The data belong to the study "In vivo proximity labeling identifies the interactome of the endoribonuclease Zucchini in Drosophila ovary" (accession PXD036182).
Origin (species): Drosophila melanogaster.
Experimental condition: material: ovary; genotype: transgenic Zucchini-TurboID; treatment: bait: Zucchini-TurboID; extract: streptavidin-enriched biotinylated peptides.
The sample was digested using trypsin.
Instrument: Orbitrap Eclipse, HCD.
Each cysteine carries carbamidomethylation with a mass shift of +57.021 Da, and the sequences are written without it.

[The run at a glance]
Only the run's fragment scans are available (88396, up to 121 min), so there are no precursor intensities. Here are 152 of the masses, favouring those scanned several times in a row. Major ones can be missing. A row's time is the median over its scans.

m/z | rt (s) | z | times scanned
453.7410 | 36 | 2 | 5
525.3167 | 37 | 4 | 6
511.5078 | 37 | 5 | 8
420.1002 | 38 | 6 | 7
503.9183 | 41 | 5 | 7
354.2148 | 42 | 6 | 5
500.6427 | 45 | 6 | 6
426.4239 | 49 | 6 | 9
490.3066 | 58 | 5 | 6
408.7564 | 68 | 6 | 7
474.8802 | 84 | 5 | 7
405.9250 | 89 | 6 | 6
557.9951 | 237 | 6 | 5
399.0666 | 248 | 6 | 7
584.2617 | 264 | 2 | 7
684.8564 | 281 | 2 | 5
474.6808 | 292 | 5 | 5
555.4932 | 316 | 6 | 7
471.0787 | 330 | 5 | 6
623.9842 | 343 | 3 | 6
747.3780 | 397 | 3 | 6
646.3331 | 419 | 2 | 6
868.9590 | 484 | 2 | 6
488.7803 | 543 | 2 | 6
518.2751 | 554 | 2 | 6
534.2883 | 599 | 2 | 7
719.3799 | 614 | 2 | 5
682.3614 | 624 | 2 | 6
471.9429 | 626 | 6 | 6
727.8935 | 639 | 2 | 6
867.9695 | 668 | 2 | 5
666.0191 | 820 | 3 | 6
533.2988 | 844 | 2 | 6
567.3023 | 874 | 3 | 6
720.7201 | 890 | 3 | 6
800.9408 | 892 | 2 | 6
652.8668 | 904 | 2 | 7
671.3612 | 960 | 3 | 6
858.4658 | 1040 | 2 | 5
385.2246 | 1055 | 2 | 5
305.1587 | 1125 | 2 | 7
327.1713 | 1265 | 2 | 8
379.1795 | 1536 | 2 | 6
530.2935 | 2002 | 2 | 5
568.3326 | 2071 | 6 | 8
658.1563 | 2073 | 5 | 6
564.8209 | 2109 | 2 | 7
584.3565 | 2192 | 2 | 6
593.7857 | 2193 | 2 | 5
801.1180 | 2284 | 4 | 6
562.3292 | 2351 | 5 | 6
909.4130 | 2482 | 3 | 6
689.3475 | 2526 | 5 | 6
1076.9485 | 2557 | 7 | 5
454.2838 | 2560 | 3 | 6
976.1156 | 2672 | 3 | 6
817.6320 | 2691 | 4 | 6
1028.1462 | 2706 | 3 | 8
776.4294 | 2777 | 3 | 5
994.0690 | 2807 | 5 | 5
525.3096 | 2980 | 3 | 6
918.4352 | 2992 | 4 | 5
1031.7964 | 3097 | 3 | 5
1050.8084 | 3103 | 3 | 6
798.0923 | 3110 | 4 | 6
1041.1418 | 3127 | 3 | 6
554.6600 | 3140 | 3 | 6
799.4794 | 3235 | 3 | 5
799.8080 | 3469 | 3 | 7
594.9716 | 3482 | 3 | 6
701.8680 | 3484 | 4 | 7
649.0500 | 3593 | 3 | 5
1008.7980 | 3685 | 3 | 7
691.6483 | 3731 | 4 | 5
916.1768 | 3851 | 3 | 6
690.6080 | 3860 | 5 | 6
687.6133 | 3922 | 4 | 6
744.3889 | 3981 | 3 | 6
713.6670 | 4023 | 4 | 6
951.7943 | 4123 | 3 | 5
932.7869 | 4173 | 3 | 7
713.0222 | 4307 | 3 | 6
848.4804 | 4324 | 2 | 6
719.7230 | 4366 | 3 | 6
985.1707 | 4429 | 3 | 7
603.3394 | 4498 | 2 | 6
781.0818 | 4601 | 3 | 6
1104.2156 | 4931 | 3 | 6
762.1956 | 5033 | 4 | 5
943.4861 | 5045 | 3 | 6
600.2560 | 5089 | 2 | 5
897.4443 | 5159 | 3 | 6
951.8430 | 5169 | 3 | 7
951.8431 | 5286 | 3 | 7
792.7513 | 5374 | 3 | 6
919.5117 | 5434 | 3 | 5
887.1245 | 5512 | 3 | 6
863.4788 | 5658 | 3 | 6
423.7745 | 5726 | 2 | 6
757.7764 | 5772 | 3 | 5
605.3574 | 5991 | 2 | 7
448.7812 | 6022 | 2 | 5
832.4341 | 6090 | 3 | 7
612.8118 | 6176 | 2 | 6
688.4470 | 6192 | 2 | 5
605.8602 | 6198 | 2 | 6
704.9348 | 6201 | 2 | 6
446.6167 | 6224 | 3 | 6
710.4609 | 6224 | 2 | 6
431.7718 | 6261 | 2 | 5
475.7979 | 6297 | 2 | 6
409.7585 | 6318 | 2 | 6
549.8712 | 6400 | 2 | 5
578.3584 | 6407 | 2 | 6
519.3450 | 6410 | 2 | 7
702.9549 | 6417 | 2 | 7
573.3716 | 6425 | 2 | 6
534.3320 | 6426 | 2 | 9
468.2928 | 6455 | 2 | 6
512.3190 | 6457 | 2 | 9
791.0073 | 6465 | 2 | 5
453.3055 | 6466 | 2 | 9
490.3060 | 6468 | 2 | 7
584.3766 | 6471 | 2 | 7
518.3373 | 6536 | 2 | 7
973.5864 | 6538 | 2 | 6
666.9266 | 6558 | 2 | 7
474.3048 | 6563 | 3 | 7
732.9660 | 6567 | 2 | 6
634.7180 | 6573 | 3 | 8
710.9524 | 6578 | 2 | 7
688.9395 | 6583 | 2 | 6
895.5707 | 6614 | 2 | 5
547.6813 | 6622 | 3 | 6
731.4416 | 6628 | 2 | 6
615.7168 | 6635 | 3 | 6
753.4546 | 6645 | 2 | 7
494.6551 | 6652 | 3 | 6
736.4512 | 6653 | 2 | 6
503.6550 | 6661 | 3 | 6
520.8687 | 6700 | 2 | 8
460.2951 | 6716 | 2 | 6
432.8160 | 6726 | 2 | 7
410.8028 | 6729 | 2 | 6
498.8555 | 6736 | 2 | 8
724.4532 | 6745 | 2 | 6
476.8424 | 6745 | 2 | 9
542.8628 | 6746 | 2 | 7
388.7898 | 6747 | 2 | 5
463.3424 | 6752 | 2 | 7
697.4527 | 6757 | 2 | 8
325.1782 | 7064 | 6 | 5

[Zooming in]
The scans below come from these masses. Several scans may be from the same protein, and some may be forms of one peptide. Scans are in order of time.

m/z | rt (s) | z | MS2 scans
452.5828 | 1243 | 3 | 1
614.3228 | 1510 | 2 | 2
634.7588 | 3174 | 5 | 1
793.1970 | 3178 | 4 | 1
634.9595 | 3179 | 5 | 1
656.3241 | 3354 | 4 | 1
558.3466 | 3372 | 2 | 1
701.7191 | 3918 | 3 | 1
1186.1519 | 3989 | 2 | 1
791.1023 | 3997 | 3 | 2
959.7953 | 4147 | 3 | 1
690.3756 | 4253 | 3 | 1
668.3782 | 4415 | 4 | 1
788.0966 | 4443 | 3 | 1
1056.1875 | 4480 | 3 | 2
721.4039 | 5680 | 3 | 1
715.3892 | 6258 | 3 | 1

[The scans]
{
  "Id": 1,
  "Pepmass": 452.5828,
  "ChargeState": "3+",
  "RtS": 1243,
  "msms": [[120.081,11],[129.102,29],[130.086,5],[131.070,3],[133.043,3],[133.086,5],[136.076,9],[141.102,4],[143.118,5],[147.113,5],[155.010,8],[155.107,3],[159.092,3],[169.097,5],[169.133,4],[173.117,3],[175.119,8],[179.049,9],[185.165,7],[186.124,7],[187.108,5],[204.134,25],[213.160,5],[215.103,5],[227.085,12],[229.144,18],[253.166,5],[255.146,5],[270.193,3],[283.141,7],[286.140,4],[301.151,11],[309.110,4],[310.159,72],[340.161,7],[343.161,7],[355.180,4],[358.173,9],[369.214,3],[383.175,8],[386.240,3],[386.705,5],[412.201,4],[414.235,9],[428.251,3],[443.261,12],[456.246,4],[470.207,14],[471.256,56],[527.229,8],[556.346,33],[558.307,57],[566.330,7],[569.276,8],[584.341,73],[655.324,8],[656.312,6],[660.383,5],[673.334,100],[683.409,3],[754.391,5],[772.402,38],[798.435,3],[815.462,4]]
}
Call: KGDLGIVDK[Biotin]GK
Assignment confidence: 90%
Protein: 3'(2'),5'-bisphosphate nucleotidase 1 (Dmel\CG7789, Q9VAG9)
Fragment matches:
129.102 → y1-H2O
130.086 → y1-NH3
147.113 → y1
169.097 → b2-NH3
185.165 → int. IV-CO
186.124 → b2
187.108 → y2-NH3
204.134 → y2
213.160 → int. IV
215.103 → int. VD
283.141 → b3-H2O
286.140 → int. GDL
301.151 → b3
343.161 → int. GDLG
386.240 → a4
386.705 → y5^2
412.201 → int. K[Biotin]G
414.235 → b4
443.261 → a5
470.207 → int. DK[Biotin]
471.256 → b5
527.229 → int. DK[Biotin]G
556.346 → a6
558.307 → y3
566.330 → b6-H2O
569.276 → int. VDK[Biotin]
584.341 → b6
655.324 → y4-H2O
656.312 → y4-NH3
673.334 → y4
683.409 → b7
754.391 → y5-H2O
772.402 → y5
798.435 → b8

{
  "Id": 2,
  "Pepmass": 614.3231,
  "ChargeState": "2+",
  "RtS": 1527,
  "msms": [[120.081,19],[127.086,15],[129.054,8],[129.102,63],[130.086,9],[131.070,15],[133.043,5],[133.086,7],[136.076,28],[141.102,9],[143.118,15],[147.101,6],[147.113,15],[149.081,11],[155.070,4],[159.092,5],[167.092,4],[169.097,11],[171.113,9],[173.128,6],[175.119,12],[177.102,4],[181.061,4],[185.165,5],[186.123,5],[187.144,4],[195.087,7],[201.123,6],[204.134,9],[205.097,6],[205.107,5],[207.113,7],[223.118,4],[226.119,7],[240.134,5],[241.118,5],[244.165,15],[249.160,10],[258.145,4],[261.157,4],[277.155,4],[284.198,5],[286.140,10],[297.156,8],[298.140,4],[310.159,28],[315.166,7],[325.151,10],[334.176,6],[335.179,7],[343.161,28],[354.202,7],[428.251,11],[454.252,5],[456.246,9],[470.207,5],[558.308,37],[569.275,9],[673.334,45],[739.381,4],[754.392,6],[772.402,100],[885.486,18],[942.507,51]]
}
Relative to scan 1, the neutral mass is about 128.09 Da lighter. Recurring here: scan 1's y1, y2, y3, y4 and y5. Moved by the same mass: that scan's b4 to 286.140 (b3 here), b5 to 343.161 (b4 here), b6 to 456.246 (b5 here).
Call: GDLGIVDK[Biotin]GK
Assignment confidence: 90%
Protein: 3'(2'),5'-bisphosphate nucleotidase 1 (Dmel\CG7789, Q9VAG9)
Fragment matches:
129.102 → y1-H2O
130.086 → y1-NH3
143.118 → int. LG-CO
147.113 → y1
171.113 → int. LG
186.123 → y2-H2O
204.134 → y2
258.145 → a3
284.198 → int. LGI
286.140 → b3
315.166 → a4
325.151 → b4-H2O
343.161 → b4
428.251 → a5
456.246 → b5
470.207 → int. DK[Biotin]
558.308 → y3
569.275 → int. VDK[Biotin]
673.334 → y4
754.392 → y5-H2O
772.402 → y5
885.486 → y6
942.507 → y7

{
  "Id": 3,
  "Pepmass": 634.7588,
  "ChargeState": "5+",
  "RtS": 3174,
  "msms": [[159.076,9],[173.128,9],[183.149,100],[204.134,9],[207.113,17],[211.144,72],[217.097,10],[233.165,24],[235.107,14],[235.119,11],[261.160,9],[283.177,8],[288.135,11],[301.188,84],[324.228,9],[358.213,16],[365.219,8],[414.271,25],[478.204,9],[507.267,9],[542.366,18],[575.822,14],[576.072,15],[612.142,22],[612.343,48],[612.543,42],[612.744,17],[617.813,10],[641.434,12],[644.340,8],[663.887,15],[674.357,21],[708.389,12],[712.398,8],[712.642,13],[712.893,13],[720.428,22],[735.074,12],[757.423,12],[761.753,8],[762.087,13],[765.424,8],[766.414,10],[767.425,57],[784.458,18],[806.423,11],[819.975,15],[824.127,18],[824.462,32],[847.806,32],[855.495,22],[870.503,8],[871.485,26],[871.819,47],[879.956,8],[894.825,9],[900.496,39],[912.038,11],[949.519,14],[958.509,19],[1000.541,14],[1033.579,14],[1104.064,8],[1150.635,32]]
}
Call: IPIFSAAGLPHNEIAAQICRQAGLVKLPGK
Assignment confidence: 99%
Protein: V-type proton ATPase subunit B (Vha55, P31409)
Fragment matches:
159.076 → int. SA
183.149 → a2
204.134 → y2
207.113 → int. FS-CO
211.144 → b2
217.097 → int. FS-H2O
233.165 → int. IF-CO
235.107 → int. FS
235.119 → int. PH
261.160 → int. IF
283.177 → y3-H2O
301.188 → y3
324.228 → b3
358.213 → int. PIF
414.271 → y4
478.204 → int. PHNE
542.366 → y5
612.142 → y29^5
612.343 → y29^5 M+1
612.543 → y29^5 M+2
612.744 → y29^5 M+3
641.434 → y6
663.887 → y12^2
674.357 → b13^2
720.428 → y13^2
735.074 → y20^3
757.423 → b8
766.414 → b15^2
767.425 → y21^3
784.458 → y14^2
819.975 → y15^2
824.127 → y23^3
824.462 → y23^3 M+1
847.806 → y24^3
855.495 → y16^2
870.503 → b9
871.485 → y25^3
871.819 → y25^3 M+1
900.496 → y26^3
912.038 → y17^2
949.519 → y27^3
1033.579 → y19^2
1150.635 → y21^2

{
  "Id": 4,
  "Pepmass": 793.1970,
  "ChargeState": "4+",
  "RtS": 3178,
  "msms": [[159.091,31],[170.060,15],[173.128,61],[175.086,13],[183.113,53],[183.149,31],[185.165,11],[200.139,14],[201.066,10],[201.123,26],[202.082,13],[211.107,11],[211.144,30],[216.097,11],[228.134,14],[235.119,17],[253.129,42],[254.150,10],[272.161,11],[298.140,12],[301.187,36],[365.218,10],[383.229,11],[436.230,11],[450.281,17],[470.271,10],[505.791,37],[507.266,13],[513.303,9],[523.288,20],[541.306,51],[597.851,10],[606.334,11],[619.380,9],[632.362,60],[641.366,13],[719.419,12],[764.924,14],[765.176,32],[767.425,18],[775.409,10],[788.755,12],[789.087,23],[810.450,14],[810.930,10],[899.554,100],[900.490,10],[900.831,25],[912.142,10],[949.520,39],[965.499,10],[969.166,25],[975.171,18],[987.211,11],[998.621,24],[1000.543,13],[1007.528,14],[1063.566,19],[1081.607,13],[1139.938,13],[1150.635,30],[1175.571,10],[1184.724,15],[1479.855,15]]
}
Same neutral mass as scan 3, in a different charge state and at about the same time. Shared peaks include that scan's b2, y3, y21^2, y21^3, y26^3 and y27^3.
Call: IPIFSAAGLPHNEIAAQICRQAGLVKLPGK
Assignment confidence: 60%
Other contenders: something else, 40%
Protein: V-type proton ATPase subunit B (Vha55, P31409), if the peptide is right
Fragment matches:
183.149 → a2
211.144 → b2
301.187 → y3
764.924 → y29^4
765.176 → y29^4 M+1
767.425 → y21^3
900.490 → y26^3
900.831 → y26^3 M+1
949.520 → y27^3
987.211 → y28^3
1150.635 → y21^2

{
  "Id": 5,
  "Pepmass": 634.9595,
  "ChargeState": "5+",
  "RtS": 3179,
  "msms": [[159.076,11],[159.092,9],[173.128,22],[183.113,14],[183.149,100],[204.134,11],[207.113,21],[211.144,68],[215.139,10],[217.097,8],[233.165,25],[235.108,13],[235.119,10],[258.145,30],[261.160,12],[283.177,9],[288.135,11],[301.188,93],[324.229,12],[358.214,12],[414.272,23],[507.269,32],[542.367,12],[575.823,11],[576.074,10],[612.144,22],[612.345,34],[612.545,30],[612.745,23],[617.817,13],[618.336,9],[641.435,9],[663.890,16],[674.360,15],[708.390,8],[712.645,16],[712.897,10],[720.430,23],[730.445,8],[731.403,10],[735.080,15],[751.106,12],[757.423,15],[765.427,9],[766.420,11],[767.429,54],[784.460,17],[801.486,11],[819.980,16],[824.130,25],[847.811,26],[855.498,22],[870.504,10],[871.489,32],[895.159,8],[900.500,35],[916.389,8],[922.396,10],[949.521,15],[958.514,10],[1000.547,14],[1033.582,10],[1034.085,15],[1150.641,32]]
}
Call: IPIFSAAGLPHNEIAAQICRQAGLVKLPGK as its M+1 isotope
Assignment confidence: 99%
Protein: V-type proton ATPase subunit B (Vha55, P31409)
Fragment matches:
159.076 → int. SA
183.149 → a2
204.134 → y2
207.113 → int. FS-CO
211.144 → b2
217.097 → int. FS-H2O
233.165 → int. IF-CO
235.108 → int. FS
235.119 → int. PH
261.160 → int. IF
283.177 → y3-H2O
301.188 → y3
324.229 → b3
358.214 → int. PIF
414.272 → y4
542.367 → y5
612.144 → y29^5
612.345 → y29^5 M+1
612.545 → y29^5 M+2
612.745 → y29^5 M+3
641.435 → y6
663.890 → y12^2
674.360 → b13^2
720.430 → y13^2
735.080 → y20^3
757.423 → b8
766.420 → b15^2
767.429 → y21^3
784.460 → y14^2
819.980 → y15^2
824.130 → y23^3
847.811 → y24^3
855.498 → y16^2
870.504 → b9
871.489 → y25^3
900.500 → y26^3
949.521 → y27^3
1033.582 → y19^2
1034.085 → y19^2 M+1
1150.641 → y21^2

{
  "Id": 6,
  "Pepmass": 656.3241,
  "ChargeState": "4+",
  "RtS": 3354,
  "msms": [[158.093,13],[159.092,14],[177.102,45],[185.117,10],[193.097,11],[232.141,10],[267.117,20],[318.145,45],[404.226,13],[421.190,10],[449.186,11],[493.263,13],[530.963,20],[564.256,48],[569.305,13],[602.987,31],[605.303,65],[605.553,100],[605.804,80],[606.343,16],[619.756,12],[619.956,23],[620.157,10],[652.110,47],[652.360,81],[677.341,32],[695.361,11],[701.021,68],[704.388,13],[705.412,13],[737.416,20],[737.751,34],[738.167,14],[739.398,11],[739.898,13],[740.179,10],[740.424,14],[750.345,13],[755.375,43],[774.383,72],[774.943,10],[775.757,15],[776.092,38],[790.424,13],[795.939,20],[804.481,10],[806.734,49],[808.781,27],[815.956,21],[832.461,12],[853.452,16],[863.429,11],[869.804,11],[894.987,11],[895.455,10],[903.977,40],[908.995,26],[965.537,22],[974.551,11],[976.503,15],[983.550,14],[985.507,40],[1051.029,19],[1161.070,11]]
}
Call: GFPGYMYTDLATIYERAGRVEGR
Assignment confidence: 90%
Protein: V-type proton ATPase subunit B (Vha55, P31409)
Fragment matches:
158.093 → y1-NH3
177.102 → a2
232.141 → y2
318.145 → int. PGY
449.186 → int. PGYM
493.263 → y13^3
530.963 → y14^3
569.305 → y15^3
602.987 → y16^3
605.303 → y21^4
605.553 → y21^4 M+1
605.804 → y21^4 M+2
695.361 → y12-NH3^2
701.021 → y18^3
739.398 → y13^2
739.898 → y13^2 M+1
755.375 → y19^3
774.383 → y20^3
795.939 → y14^2
806.734 → y21^3
853.452 → y15^2
895.455 → y16-NH3^2
903.977 → y16^2
976.503 → y17-H2O^2
985.507 → y17^2
1051.029 → y18^2
1161.070 → y20^2

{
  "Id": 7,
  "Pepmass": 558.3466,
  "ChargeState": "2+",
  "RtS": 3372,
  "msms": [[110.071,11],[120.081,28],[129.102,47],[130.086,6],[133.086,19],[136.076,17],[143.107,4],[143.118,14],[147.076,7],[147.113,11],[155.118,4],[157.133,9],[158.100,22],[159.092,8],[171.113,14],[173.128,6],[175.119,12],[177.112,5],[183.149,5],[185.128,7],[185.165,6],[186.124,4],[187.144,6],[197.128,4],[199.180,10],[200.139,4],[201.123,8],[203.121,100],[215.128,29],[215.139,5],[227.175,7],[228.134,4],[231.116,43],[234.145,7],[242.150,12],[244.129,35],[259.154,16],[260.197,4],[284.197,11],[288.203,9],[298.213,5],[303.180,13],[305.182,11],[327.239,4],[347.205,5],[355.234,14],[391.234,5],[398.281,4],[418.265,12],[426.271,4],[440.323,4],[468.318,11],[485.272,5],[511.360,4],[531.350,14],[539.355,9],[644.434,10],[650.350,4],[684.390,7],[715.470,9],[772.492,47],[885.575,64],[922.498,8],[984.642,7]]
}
Call: MVLGAILLASK
Assignment confidence: 99%
Protein: Cyclin Y, isoform A (CycY, Q9VKF0)
Fragment matches:
129.102 → y1-H2O
130.086 → y1-NH3
147.113 → y1
203.121 → a2
231.116 → b2
234.145 → y2
242.150 → int. LGA
298.213 → int. AIL
305.182 → y3
355.234 → int. LGAI
418.265 → y4
531.350 → y5
644.434 → y6
715.470 → y7
772.492 → y8
885.575 → y9
984.642 → y10

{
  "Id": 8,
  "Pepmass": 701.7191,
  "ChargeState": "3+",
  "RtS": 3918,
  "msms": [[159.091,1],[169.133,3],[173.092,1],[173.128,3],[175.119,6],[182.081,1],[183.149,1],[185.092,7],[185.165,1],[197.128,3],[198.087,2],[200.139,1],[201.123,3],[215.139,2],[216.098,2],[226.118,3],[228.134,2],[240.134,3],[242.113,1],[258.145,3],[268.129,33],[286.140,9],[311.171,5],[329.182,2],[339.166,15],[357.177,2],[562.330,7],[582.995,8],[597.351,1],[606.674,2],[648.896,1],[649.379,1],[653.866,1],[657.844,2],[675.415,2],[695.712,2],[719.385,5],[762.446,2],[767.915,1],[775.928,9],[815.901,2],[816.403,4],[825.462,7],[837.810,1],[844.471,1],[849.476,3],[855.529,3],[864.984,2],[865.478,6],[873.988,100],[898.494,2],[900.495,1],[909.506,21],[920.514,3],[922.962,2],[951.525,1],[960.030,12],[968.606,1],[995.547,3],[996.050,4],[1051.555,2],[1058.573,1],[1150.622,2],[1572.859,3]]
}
Call: [Acetyl]-AATAPVIMRVMASSISTAKR
Assignment confidence: 99%
Protein: 3'(2'),5'-bisphosphate nucleotidase 1 (Dmel\CG7789, Q9VAG9)
Fragment matches:
169.133 → int. PV-CO
173.092 → int. AT
173.128 → int. SI-CO
175.119 → y1
185.092 → b2
197.128 → int. PV
200.139 → int. AK
201.123 → int. SI
258.145 → a3
268.129 → b3-H2O
286.140 → b3
329.182 → a4
339.166 → b4-H2O
357.177 → b4
562.330 → y5
597.351 → int. PVIMR
606.674 → y17^3
653.866 → y12^2
675.415 → y6
695.712 → precursor-H2O^3
719.385 → y13^2
762.446 → y7
775.928 → y14^2
825.462 → y15^2
849.476 → y8
864.984 → y16-H2O^2
865.478 → y16-NH3^2
873.988 → y16^2
900.495 → y17-H2O^2
909.506 → y17^2
920.514 → y9
951.525 → y18-NH3^2
960.030 → y18^2
995.547 → y19^2
996.050 → y19^2 M+1
1051.555 → y10
1150.622 → y11

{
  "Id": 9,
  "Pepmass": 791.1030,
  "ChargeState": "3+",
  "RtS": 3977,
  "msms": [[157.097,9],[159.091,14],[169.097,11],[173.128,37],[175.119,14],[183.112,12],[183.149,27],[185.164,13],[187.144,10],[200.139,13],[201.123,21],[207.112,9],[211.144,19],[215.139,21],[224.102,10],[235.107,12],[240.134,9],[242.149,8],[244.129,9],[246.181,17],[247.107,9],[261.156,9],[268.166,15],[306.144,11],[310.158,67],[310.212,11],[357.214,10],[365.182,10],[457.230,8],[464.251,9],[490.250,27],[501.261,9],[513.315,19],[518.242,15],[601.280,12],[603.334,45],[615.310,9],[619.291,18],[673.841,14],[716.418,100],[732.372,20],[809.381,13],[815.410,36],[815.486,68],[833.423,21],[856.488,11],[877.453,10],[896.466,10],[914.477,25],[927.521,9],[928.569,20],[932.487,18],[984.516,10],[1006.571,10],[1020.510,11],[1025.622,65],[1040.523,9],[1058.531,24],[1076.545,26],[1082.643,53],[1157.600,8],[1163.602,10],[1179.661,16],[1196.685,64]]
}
Call: LTYK[Biotin]TVSGVNGPLVILDEVK
Assignment confidence: 90%
Protein: V-type proton ATPase subunit B (Vha55, P31409)
Fragment matches:
157.097 → int. GV
173.128 → int. TV-CO
183.112 → int. TV-H2O
183.149 → int. PL-CO
187.144 → a2
201.123 → int. TV
211.144 → int. PL
215.139 → b2
244.129 → int. VSG
246.181 → y2
268.166 → int. GPL
310.212 → int. PLV
357.214 → y3-H2O
457.230 → int. LDEV
490.250 → y4
501.261 → b7-H2O^2
513.315 → y9^2
518.242 → int. YK[Biotin]
601.280 → int. TYK[Biotin]-H2O
603.334 → y5
619.291 → int. TYK[Biotin]
673.841 → b11^2
716.418 → y6
732.372 → b4
815.410 → b5-H2O
815.486 → y7
833.423 → b5
914.477 → b6-H2O
928.569 → y8
932.487 → b6
1025.622 → y9
1058.531 → b8-H2O
1076.545 → b8
1082.643 → y10
1157.600 → b9-H2O
1179.661 → y11-NH3
1196.685 → y11

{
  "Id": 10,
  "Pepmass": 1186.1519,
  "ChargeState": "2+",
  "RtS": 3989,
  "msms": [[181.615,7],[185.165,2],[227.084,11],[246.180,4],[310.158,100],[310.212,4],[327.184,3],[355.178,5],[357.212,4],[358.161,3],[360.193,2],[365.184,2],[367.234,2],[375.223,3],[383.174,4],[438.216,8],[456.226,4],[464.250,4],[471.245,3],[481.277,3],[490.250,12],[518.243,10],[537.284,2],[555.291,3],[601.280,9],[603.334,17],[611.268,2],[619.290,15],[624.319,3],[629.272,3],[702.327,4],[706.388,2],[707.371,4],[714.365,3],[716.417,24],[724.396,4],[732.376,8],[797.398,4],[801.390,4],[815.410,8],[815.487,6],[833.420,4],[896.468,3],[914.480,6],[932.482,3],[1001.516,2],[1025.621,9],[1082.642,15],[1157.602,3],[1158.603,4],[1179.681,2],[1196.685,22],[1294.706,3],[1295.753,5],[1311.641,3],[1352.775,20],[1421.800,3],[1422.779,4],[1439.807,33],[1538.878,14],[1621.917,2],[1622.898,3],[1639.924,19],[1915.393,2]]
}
The same neutral mass as scan 9, at another charge and at about the same time. Recurring here: scan 9's y2, y4, y5, y6, y7, y9, y10 and y11.
Call: LTYK[Biotin]TVSGVNGPLVILDEVK
Assignment confidence: 90%
Protein: V-type proton ATPase subunit B (Vha55, P31409)
Fragment matches:
246.180 → y2
310.212 → int. PLV
357.212 → y3-H2O
358.161 → int. LDE
360.193 → b3-H2O
367.234 → int. GPLV
375.223 → y3
438.216 → int. K[Biotin]T-H2O
456.226 → int. K[Biotin]T
471.245 → int. ILDE
490.250 → y4
518.243 → int. YK[Biotin]
537.284 → int. K[Biotin]TV-H2O
555.291 → int. K[Biotin]TV
601.280 → int. TYK[Biotin]-H2O
603.334 → y5
619.290 → int. TYK[Biotin]
714.365 → b4-H2O
716.417 → y6
732.376 → b4
815.410 → b5-H2O
815.487 → y7
833.420 → b5
914.480 → b6-H2O
932.482 → b6
1001.516 → b7-H2O
1025.621 → y9
1082.642 → y10
1157.602 → b9-H2O
1158.603 → b9-H2O M+1
1196.685 → y11
1295.753 → y12
1352.775 → y13
1421.800 → y14-H2O
1422.779 → y14-NH3
1439.807 → y14
1538.878 → y15
1621.917 → y16-H2O
1622.898 → y16-NH3
1639.924 → y16

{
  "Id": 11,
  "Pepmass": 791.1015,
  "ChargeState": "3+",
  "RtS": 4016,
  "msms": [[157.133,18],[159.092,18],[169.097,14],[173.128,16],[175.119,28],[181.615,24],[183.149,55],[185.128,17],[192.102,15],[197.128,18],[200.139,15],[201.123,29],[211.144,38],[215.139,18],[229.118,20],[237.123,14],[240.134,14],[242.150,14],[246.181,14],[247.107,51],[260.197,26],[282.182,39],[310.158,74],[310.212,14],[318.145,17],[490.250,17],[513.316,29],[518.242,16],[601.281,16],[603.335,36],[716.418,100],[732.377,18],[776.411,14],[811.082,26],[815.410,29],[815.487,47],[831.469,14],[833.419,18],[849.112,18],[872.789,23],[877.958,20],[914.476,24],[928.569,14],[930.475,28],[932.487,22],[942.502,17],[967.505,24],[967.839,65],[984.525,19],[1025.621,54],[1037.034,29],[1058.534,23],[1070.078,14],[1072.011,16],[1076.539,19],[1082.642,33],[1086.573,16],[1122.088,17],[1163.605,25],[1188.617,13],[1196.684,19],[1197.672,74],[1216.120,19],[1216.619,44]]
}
The same precursor as scan 9. The peaks in common include scan 9's y5, y6, y7, y8, y9, y9^2, y10 and y11.
Call: LTYK[Biotin]TVSGVNGPLVILDEVK
Assignment confidence: 90%
Protein: V-type proton ATPase subunit B (Vha55, P31409)
Fragment matches:
197.128 → b2-H2O
215.139 → b2
246.181 → y2
310.212 → int. PLV
490.250 → y4
513.316 → y9^2
603.335 → y5
716.418 → y6
732.377 → b4
815.410 → b5-H2O
815.487 → y7
833.419 → b5
914.476 → b6-H2O
928.569 → y8
932.487 → b6
1025.621 → y9
1058.534 → b8-H2O
1070.078 → y18-H2O^2
1076.539 → b8
1082.642 → y10
1196.684 → y11

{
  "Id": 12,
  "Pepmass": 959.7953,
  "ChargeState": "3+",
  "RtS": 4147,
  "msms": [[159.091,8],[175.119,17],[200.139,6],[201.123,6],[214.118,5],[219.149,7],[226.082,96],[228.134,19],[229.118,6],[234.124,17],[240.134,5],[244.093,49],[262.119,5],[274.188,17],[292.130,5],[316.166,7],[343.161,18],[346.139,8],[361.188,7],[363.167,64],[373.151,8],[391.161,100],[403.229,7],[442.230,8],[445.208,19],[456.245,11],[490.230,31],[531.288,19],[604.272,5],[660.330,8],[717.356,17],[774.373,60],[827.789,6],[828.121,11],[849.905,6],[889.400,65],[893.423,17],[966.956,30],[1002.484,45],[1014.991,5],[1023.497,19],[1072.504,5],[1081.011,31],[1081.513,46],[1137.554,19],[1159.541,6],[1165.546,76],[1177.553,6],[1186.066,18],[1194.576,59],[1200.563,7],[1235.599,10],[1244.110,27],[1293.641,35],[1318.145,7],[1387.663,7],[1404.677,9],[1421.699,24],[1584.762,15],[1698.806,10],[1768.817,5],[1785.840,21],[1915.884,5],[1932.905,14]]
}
Call: [Acetyl]-SNFVNLDIFSNYQKYIDNEQEVR
Assignment confidence: 99%
Protein: Translin (trsn, Q7JVK6)
Fragment matches:
175.119 → y1
200.139 → int. NL-CO
201.123 → int. LD-CO
214.118 → int. VN
226.082 → b2-H2O
228.134 → int. NL
229.118 → int. LD
234.124 → int. NF-CO
244.093 → b2
262.119 → int. NF
274.188 → y2
292.130 → int. YQ
343.161 → int. NLD
361.188 → int. NFV
363.167 → a3
373.151 → b3-H2O
391.161 → b3
403.229 → y3
442.230 → int. VNLD
445.208 → y7^2
456.245 → int. NLDI
490.230 → b4
531.288 → y4
604.272 → b5
660.330 → y5
717.356 → b6
774.373 → y6
849.905 → y13^2
889.400 → y7
893.423 → y14^2
966.956 → y15^2
1002.484 → y8
1014.991 → y16-NH3^2
1023.497 → y16^2
1072.504 → y17-NH3^2
1081.011 → y17^2
1081.513 → y17^2 M+1
1137.554 → y18^2
1165.546 → y9
1186.066 → y19-NH3^2
1194.576 → y19^2
1235.599 → y20-NH3^2
1244.110 → y20^2
1293.641 → y10
1404.677 → y11-NH3
1421.699 → y11
1698.806 → y13
1768.817 → y14-NH3
1785.840 → y14
1915.884 → y15-NH3
1932.905 → y15

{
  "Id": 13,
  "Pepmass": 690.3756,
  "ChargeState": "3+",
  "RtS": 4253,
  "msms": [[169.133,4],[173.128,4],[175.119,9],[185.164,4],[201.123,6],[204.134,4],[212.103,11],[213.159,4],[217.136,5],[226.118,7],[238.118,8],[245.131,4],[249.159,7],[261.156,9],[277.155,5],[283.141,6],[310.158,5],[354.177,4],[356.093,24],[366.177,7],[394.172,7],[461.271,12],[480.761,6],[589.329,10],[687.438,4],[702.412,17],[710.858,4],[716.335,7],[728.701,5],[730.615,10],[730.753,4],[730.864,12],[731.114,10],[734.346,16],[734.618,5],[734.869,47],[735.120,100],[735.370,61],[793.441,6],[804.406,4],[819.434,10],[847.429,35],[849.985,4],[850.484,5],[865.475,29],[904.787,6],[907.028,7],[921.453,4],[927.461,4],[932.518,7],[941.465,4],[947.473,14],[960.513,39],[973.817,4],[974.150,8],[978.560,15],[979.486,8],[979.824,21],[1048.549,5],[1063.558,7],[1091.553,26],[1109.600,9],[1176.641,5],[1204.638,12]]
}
Call: RPYTESILMLYLQSLNK
Assignment confidence: 99%
Protein: Regulator of MON1-CCZ1 complex (Bulli, Q9VRX1)
Fragment matches:
261.156 → y2
461.271 → y4
480.761 → b8^2
589.329 → y5
702.412 → y6
716.335 → b6-H2O
734.346 → b6
819.434 → a7
847.429 → b7
865.475 → y7
932.518 → a8
960.513 → b8
978.560 → y8
1063.558 → a9
1091.553 → b9
1109.600 → y9
1176.641 → a10
1204.638 → b10

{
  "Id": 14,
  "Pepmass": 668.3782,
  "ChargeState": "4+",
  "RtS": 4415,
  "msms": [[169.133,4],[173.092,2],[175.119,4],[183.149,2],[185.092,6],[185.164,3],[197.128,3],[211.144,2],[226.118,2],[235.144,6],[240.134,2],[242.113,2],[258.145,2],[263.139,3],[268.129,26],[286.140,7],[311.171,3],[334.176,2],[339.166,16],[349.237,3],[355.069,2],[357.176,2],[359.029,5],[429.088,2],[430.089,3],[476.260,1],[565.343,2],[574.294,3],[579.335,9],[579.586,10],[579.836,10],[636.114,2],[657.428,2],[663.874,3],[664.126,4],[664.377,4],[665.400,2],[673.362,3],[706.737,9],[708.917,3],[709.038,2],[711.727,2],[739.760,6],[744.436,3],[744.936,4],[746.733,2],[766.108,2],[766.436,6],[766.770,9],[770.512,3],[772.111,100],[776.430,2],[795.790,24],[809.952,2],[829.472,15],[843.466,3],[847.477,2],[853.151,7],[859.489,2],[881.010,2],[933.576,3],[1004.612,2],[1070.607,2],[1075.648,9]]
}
Relative to scan 8, this peptide measures about 567.35 Da heavier. Shared peaks include scan 8's b2, b3, b4 and y1. Moved by the same mass, divided by the ion's charge: that scan's y17^3 to 795.790 (y23^3 here).
Call: [Acetyl]-AATAPVIMRVMASSISTAKRAGGIIR
Assignment confidence: 99%
Protein: 3'(2'),5'-bisphosphate nucleotidase 1 (Dmel\CG7789, Q9VAG9)
Fragment matches:
169.133 → int. PV-CO
173.092 → int. AT
175.119 → y1
185.092 → b2
197.128 → int. PV
258.145 → a3
268.129 → b3-H2O
286.140 → b3
339.166 → b4-H2O
357.176 → b4
565.343 → y11^2
663.874 → precursor-H2O^4
664.126 → precursor-NH3^4
664.377 → precursor-NH3^4 M+1
665.400 → y13^2
706.737 → y20^3
708.917 → y14^2
739.760 → y21^3
744.436 → y15^2
744.936 → y15^2 M+1
772.111 → y22^3
795.790 → y23^3
809.952 → y16^2
829.472 → y24^3
853.151 → y25^3
859.489 → y17^2

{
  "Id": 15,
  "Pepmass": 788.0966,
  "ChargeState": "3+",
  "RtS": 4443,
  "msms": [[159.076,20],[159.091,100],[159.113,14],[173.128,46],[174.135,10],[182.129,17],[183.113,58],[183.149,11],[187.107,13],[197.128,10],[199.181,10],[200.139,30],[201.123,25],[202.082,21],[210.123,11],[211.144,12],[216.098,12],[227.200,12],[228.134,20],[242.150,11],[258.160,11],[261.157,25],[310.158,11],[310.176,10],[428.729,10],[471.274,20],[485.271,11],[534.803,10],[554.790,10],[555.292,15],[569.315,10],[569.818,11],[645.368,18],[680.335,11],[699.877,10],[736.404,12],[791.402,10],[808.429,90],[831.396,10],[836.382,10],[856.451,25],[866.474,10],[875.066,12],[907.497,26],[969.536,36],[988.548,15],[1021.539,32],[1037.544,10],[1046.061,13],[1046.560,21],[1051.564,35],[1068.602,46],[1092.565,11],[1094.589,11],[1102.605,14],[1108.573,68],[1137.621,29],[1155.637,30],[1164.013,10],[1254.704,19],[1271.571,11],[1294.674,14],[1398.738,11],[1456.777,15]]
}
Call: SALDAIRELVSVSNVYIRDNK
Assignment confidence: 99%
Protein: Cysteine--tRNA ligase, cytoplasmic (CysRS, Q7KN90)
Fragment matches:
159.076 → b2
159.113 → int. VS-CO
187.107 → int. VS
202.082 → int. SN
261.157 → y2
428.729 → b8^2
485.271 → b9^2
534.803 → b10^2
554.790 → y9^2
569.315 → b11-H2O^2
569.818 → b11-H2O^2 M+1
645.368 → y5
791.402 → y6-NH3
808.429 → y6
856.451 → b8
907.497 → y7
969.536 → b9
988.548 → y17^2
1021.539 → y8
1037.544 → y18-NH3^2
1046.061 → y18^2
1046.560 → y18^2 M+1
1051.564 → b19^2
1068.602 → b10
1102.605 → y19^2
1108.573 → y9
1137.621 → b11-H2O
1155.637 → b11
1254.704 → b12
1294.674 → y11

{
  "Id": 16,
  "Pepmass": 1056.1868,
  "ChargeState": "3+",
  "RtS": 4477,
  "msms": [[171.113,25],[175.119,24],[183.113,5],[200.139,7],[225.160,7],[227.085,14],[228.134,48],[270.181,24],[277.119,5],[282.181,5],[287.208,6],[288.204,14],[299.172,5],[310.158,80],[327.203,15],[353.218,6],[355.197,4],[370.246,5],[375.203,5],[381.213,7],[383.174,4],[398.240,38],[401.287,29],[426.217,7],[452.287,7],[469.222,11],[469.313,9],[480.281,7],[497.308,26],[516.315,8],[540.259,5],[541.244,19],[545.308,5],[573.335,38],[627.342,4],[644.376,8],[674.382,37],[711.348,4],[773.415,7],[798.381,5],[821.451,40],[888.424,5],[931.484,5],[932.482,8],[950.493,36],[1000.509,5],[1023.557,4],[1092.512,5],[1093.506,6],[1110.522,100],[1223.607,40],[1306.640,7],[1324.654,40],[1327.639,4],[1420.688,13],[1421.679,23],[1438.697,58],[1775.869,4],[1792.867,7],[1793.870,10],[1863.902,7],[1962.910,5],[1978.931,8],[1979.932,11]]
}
Call: AVVQVFEGTSGIDAK[Biotin]NTLCEFTGDILR
Assignment confidence: 90%
Protein: V-type proton ATPase subunit B (Vha55, P31409)
Fragment matches:
171.113 → b2
175.119 → y1
200.139 → int. VQ-CO
228.134 → int. VQ
270.181 → b3
277.119 → int. FE
288.204 → y2
327.203 → int. VVQ
370.246 → a4
375.203 → int. QVF
381.213 → b4-NH3
398.240 → b4
401.287 → y3
426.217 → int. AK[Biotin]
469.222 → int. K[Biotin]N
469.313 → a5
480.281 → b5-NH3
497.308 → b5
516.315 → y4
540.259 → int. AK[Biotin]N
541.244 → int. DAK[Biotin]
573.335 → y5
644.376 → b6
674.382 → y6
773.415 → b7
821.451 → y7
888.424 → y13-NH3^2
931.484 → b9
932.482 → y8-H2O
950.493 → y8
1000.509 → b10-H2O
1092.512 → y9-H2O
1093.506 → y9-NH3
1110.522 → y9
1223.607 → y10
1306.640 → y11-H2O
1324.654 → y11
1420.688 → y12-H2O
1421.679 → y12-NH3
1438.697 → y12
1792.867 → y13
1793.870 → y13 M+1
1863.902 → y14
1978.931 → y15
1979.932 → y15 M+1

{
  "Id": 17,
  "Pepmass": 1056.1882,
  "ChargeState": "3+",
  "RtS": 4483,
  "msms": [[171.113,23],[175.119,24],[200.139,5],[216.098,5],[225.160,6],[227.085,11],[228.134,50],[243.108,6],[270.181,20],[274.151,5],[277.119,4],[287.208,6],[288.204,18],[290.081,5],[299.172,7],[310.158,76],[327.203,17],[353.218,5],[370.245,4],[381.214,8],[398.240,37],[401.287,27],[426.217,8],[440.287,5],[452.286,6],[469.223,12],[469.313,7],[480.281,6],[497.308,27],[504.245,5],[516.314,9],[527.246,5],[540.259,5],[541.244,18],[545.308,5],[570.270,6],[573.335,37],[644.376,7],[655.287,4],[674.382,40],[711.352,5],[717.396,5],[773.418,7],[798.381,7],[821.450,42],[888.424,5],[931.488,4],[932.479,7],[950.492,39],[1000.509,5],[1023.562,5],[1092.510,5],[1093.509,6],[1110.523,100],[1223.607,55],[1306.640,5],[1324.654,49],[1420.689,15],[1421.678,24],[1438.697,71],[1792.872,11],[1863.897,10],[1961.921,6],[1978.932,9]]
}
The same precursor as scan 16 and at about the same time. Recurring here: that scan's y8, y9, y10, y11, y12, y13, y14 and y15.
Call: AVVQVFEGTSGIDAK[Biotin]NTLCEFTGDILR
Assignment confidence: 90%
Protein: V-type proton ATPase subunit B (Vha55, P31409)
Fragment matches:
171.113 → b2
175.119 → y1
200.139 → int. VQ-CO
216.098 → int. NT
228.134 → int. VQ
270.181 → b3
277.119 → int. FE
288.204 → y2
290.081 → int. CE
327.203 → int. VVQ
370.245 → a4
381.214 → b4-NH3
398.240 → b4
401.287 → y3
426.217 → int. AK[Biotin]
469.223 → int. K[Biotin]N
469.313 → a5
480.281 → b5-NH3
497.308 → b5
504.245 → int. QVFE
516.314 → y4
540.259 → int. AK[Biotin]N
541.244 → int. DAK[Biotin]
570.270 → int. K[Biotin]NT
573.335 → y5
644.376 → b6
655.287 → int. DAK[Biotin]N
674.382 → y6
773.418 → b7
821.450 → y7
888.424 → y13-NH3^2
931.488 → b9
932.479 → y8-H2O
950.492 → y8
1000.509 → b10-H2O
1092.510 → y9-H2O
1093.509 → y9-H2O M+1
1110.523 → y9
1223.607 → y10
1306.640 → y11-H2O
1324.654 → y11
1420.689 → y12-H2O
1421.678 → y12-NH3
1438.697 → y12
1792.872 → y13
1863.897 → y14
1961.921 → y15-NH3
1978.932 → y15

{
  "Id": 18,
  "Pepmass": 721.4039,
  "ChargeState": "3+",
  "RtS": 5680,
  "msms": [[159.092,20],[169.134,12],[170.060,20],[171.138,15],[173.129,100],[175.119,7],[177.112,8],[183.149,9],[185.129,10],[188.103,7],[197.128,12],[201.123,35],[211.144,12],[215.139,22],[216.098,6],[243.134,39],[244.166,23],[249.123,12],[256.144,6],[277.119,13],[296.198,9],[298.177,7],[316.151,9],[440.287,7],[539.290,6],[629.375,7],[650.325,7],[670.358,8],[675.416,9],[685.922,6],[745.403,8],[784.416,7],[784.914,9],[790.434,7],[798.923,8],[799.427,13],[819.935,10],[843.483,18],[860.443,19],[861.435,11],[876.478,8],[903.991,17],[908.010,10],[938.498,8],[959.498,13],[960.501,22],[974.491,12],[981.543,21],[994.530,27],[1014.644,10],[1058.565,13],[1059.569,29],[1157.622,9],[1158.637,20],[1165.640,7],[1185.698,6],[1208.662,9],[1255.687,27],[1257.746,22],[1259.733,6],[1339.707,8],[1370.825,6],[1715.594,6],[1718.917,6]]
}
Call: TVFESLDIGWQLLRIFPK
Assignment confidence: 90%
Protein: V-type proton ATPase subunit B (Vha55, P31409)
Fragment matches:
159.092 → imm(W)
173.129 → a2
201.123 → b2
244.166 → y2
316.151 → int. SLD
629.375 → y10^2
685.922 → y11^2
843.483 → y14^2
908.010 → y15^2
981.543 → y16^2
1014.644 → y8
1257.746 → y10
1370.825 → y11

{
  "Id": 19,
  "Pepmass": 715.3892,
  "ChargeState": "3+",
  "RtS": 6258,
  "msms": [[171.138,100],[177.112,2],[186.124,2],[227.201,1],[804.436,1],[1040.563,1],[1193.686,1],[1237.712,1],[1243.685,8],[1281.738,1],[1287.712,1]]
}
Call: NVATYITDLLHVFGAISGPR
Assignment confidence: 60%
Other contenders: something else, 40%
Protein: Cysteine--tRNA ligase, cytoplasmic (CysRS, Q7KN90), if the peptide is right
Fragment matches:
186.124 → a2
804.436 → y8
1040.563 → y10

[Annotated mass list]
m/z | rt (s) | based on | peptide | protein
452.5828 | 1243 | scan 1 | KGDLGIVDK[Biotin]GK | 3'(2'),5'-bisphosphate nucleotidase 1 (Q9VAG9)
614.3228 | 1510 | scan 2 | GDLGIVDK[Biotin]GK | 3'(2'),5'-bisphosphate nucleotidase 1 (Q9VAG9)
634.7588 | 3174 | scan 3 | IPIFSAAGLPHNEIAAQICRQAGLVKLPGK | Vha55
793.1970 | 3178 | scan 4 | IPIFSAAGLPHNEIAAQICRQAGLVKLPGK (uncertain) | Vha55, if the peptide is right
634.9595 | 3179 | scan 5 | IPIFSAAGLPHNEIAAQICRQAGLVKLPGK as its M+1 isotope | Vha55
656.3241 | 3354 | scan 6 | GFPGYMYTDLATIYERAGRVEGR | Vha55
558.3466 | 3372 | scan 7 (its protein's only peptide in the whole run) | MVLGAILLASK | CycY (rests on one peptide)
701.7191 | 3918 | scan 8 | [Acetyl]-AATAPVIMRVMASSISTAKR | 3'(2'),5'-bisphosphate nucleotidase 1 (Q9VAG9)
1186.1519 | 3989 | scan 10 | LTYK[Biotin]TVSGVNGPLVILDEVK | Vha55
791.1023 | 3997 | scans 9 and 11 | LTYK[Biotin]TVSGVNGPLVILDEVK | Vha55
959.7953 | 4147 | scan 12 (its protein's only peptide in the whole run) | [Acetyl]-SNFVNLDIFSNYQKYIDNEQEVR | trsn (rests on one peptide)
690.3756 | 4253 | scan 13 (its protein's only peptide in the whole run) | RPYTESILMLYLQSLNK | Bulli (rests on one peptide)
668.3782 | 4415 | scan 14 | [Acetyl]-AATAPVIMRVMASSISTAKRAGGIIR | 3'(2'),5'-bisphosphate nucleotidase 1 (Q9VAG9)
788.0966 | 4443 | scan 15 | SALDAIRELVSVSNVYIRDNK | CysRS
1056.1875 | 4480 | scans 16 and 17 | AVVQVFEGTSGIDAK[Biotin]NTLCEFTGDILR | Vha55
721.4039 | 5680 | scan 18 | TVFESLDIGWQLLRIFPK | Vha55
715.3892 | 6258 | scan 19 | NVATYITDLLHVFGAISGPR (uncertain) | CysRS, if the peptide is right

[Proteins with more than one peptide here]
- Scans 1, 2, 8 and 14: 4 peptides of 3'(2'),5'-bisphosphate nucleotidase 1 (Dmel\CG7789, Q9VAG9). These scans cover residues 2-27 and 32-42 of its 306 residues.
- Scans 3, 5, 6, 9, 10, 11, 16, 17 and 18: 5 peptides of V-type proton ATPase subunit B (Vha55, P31409). These scans cover residues 24-43, 73-99, 168-197, 302-324 and 452-469 of its 490 residues. Scan 4 may belong here too.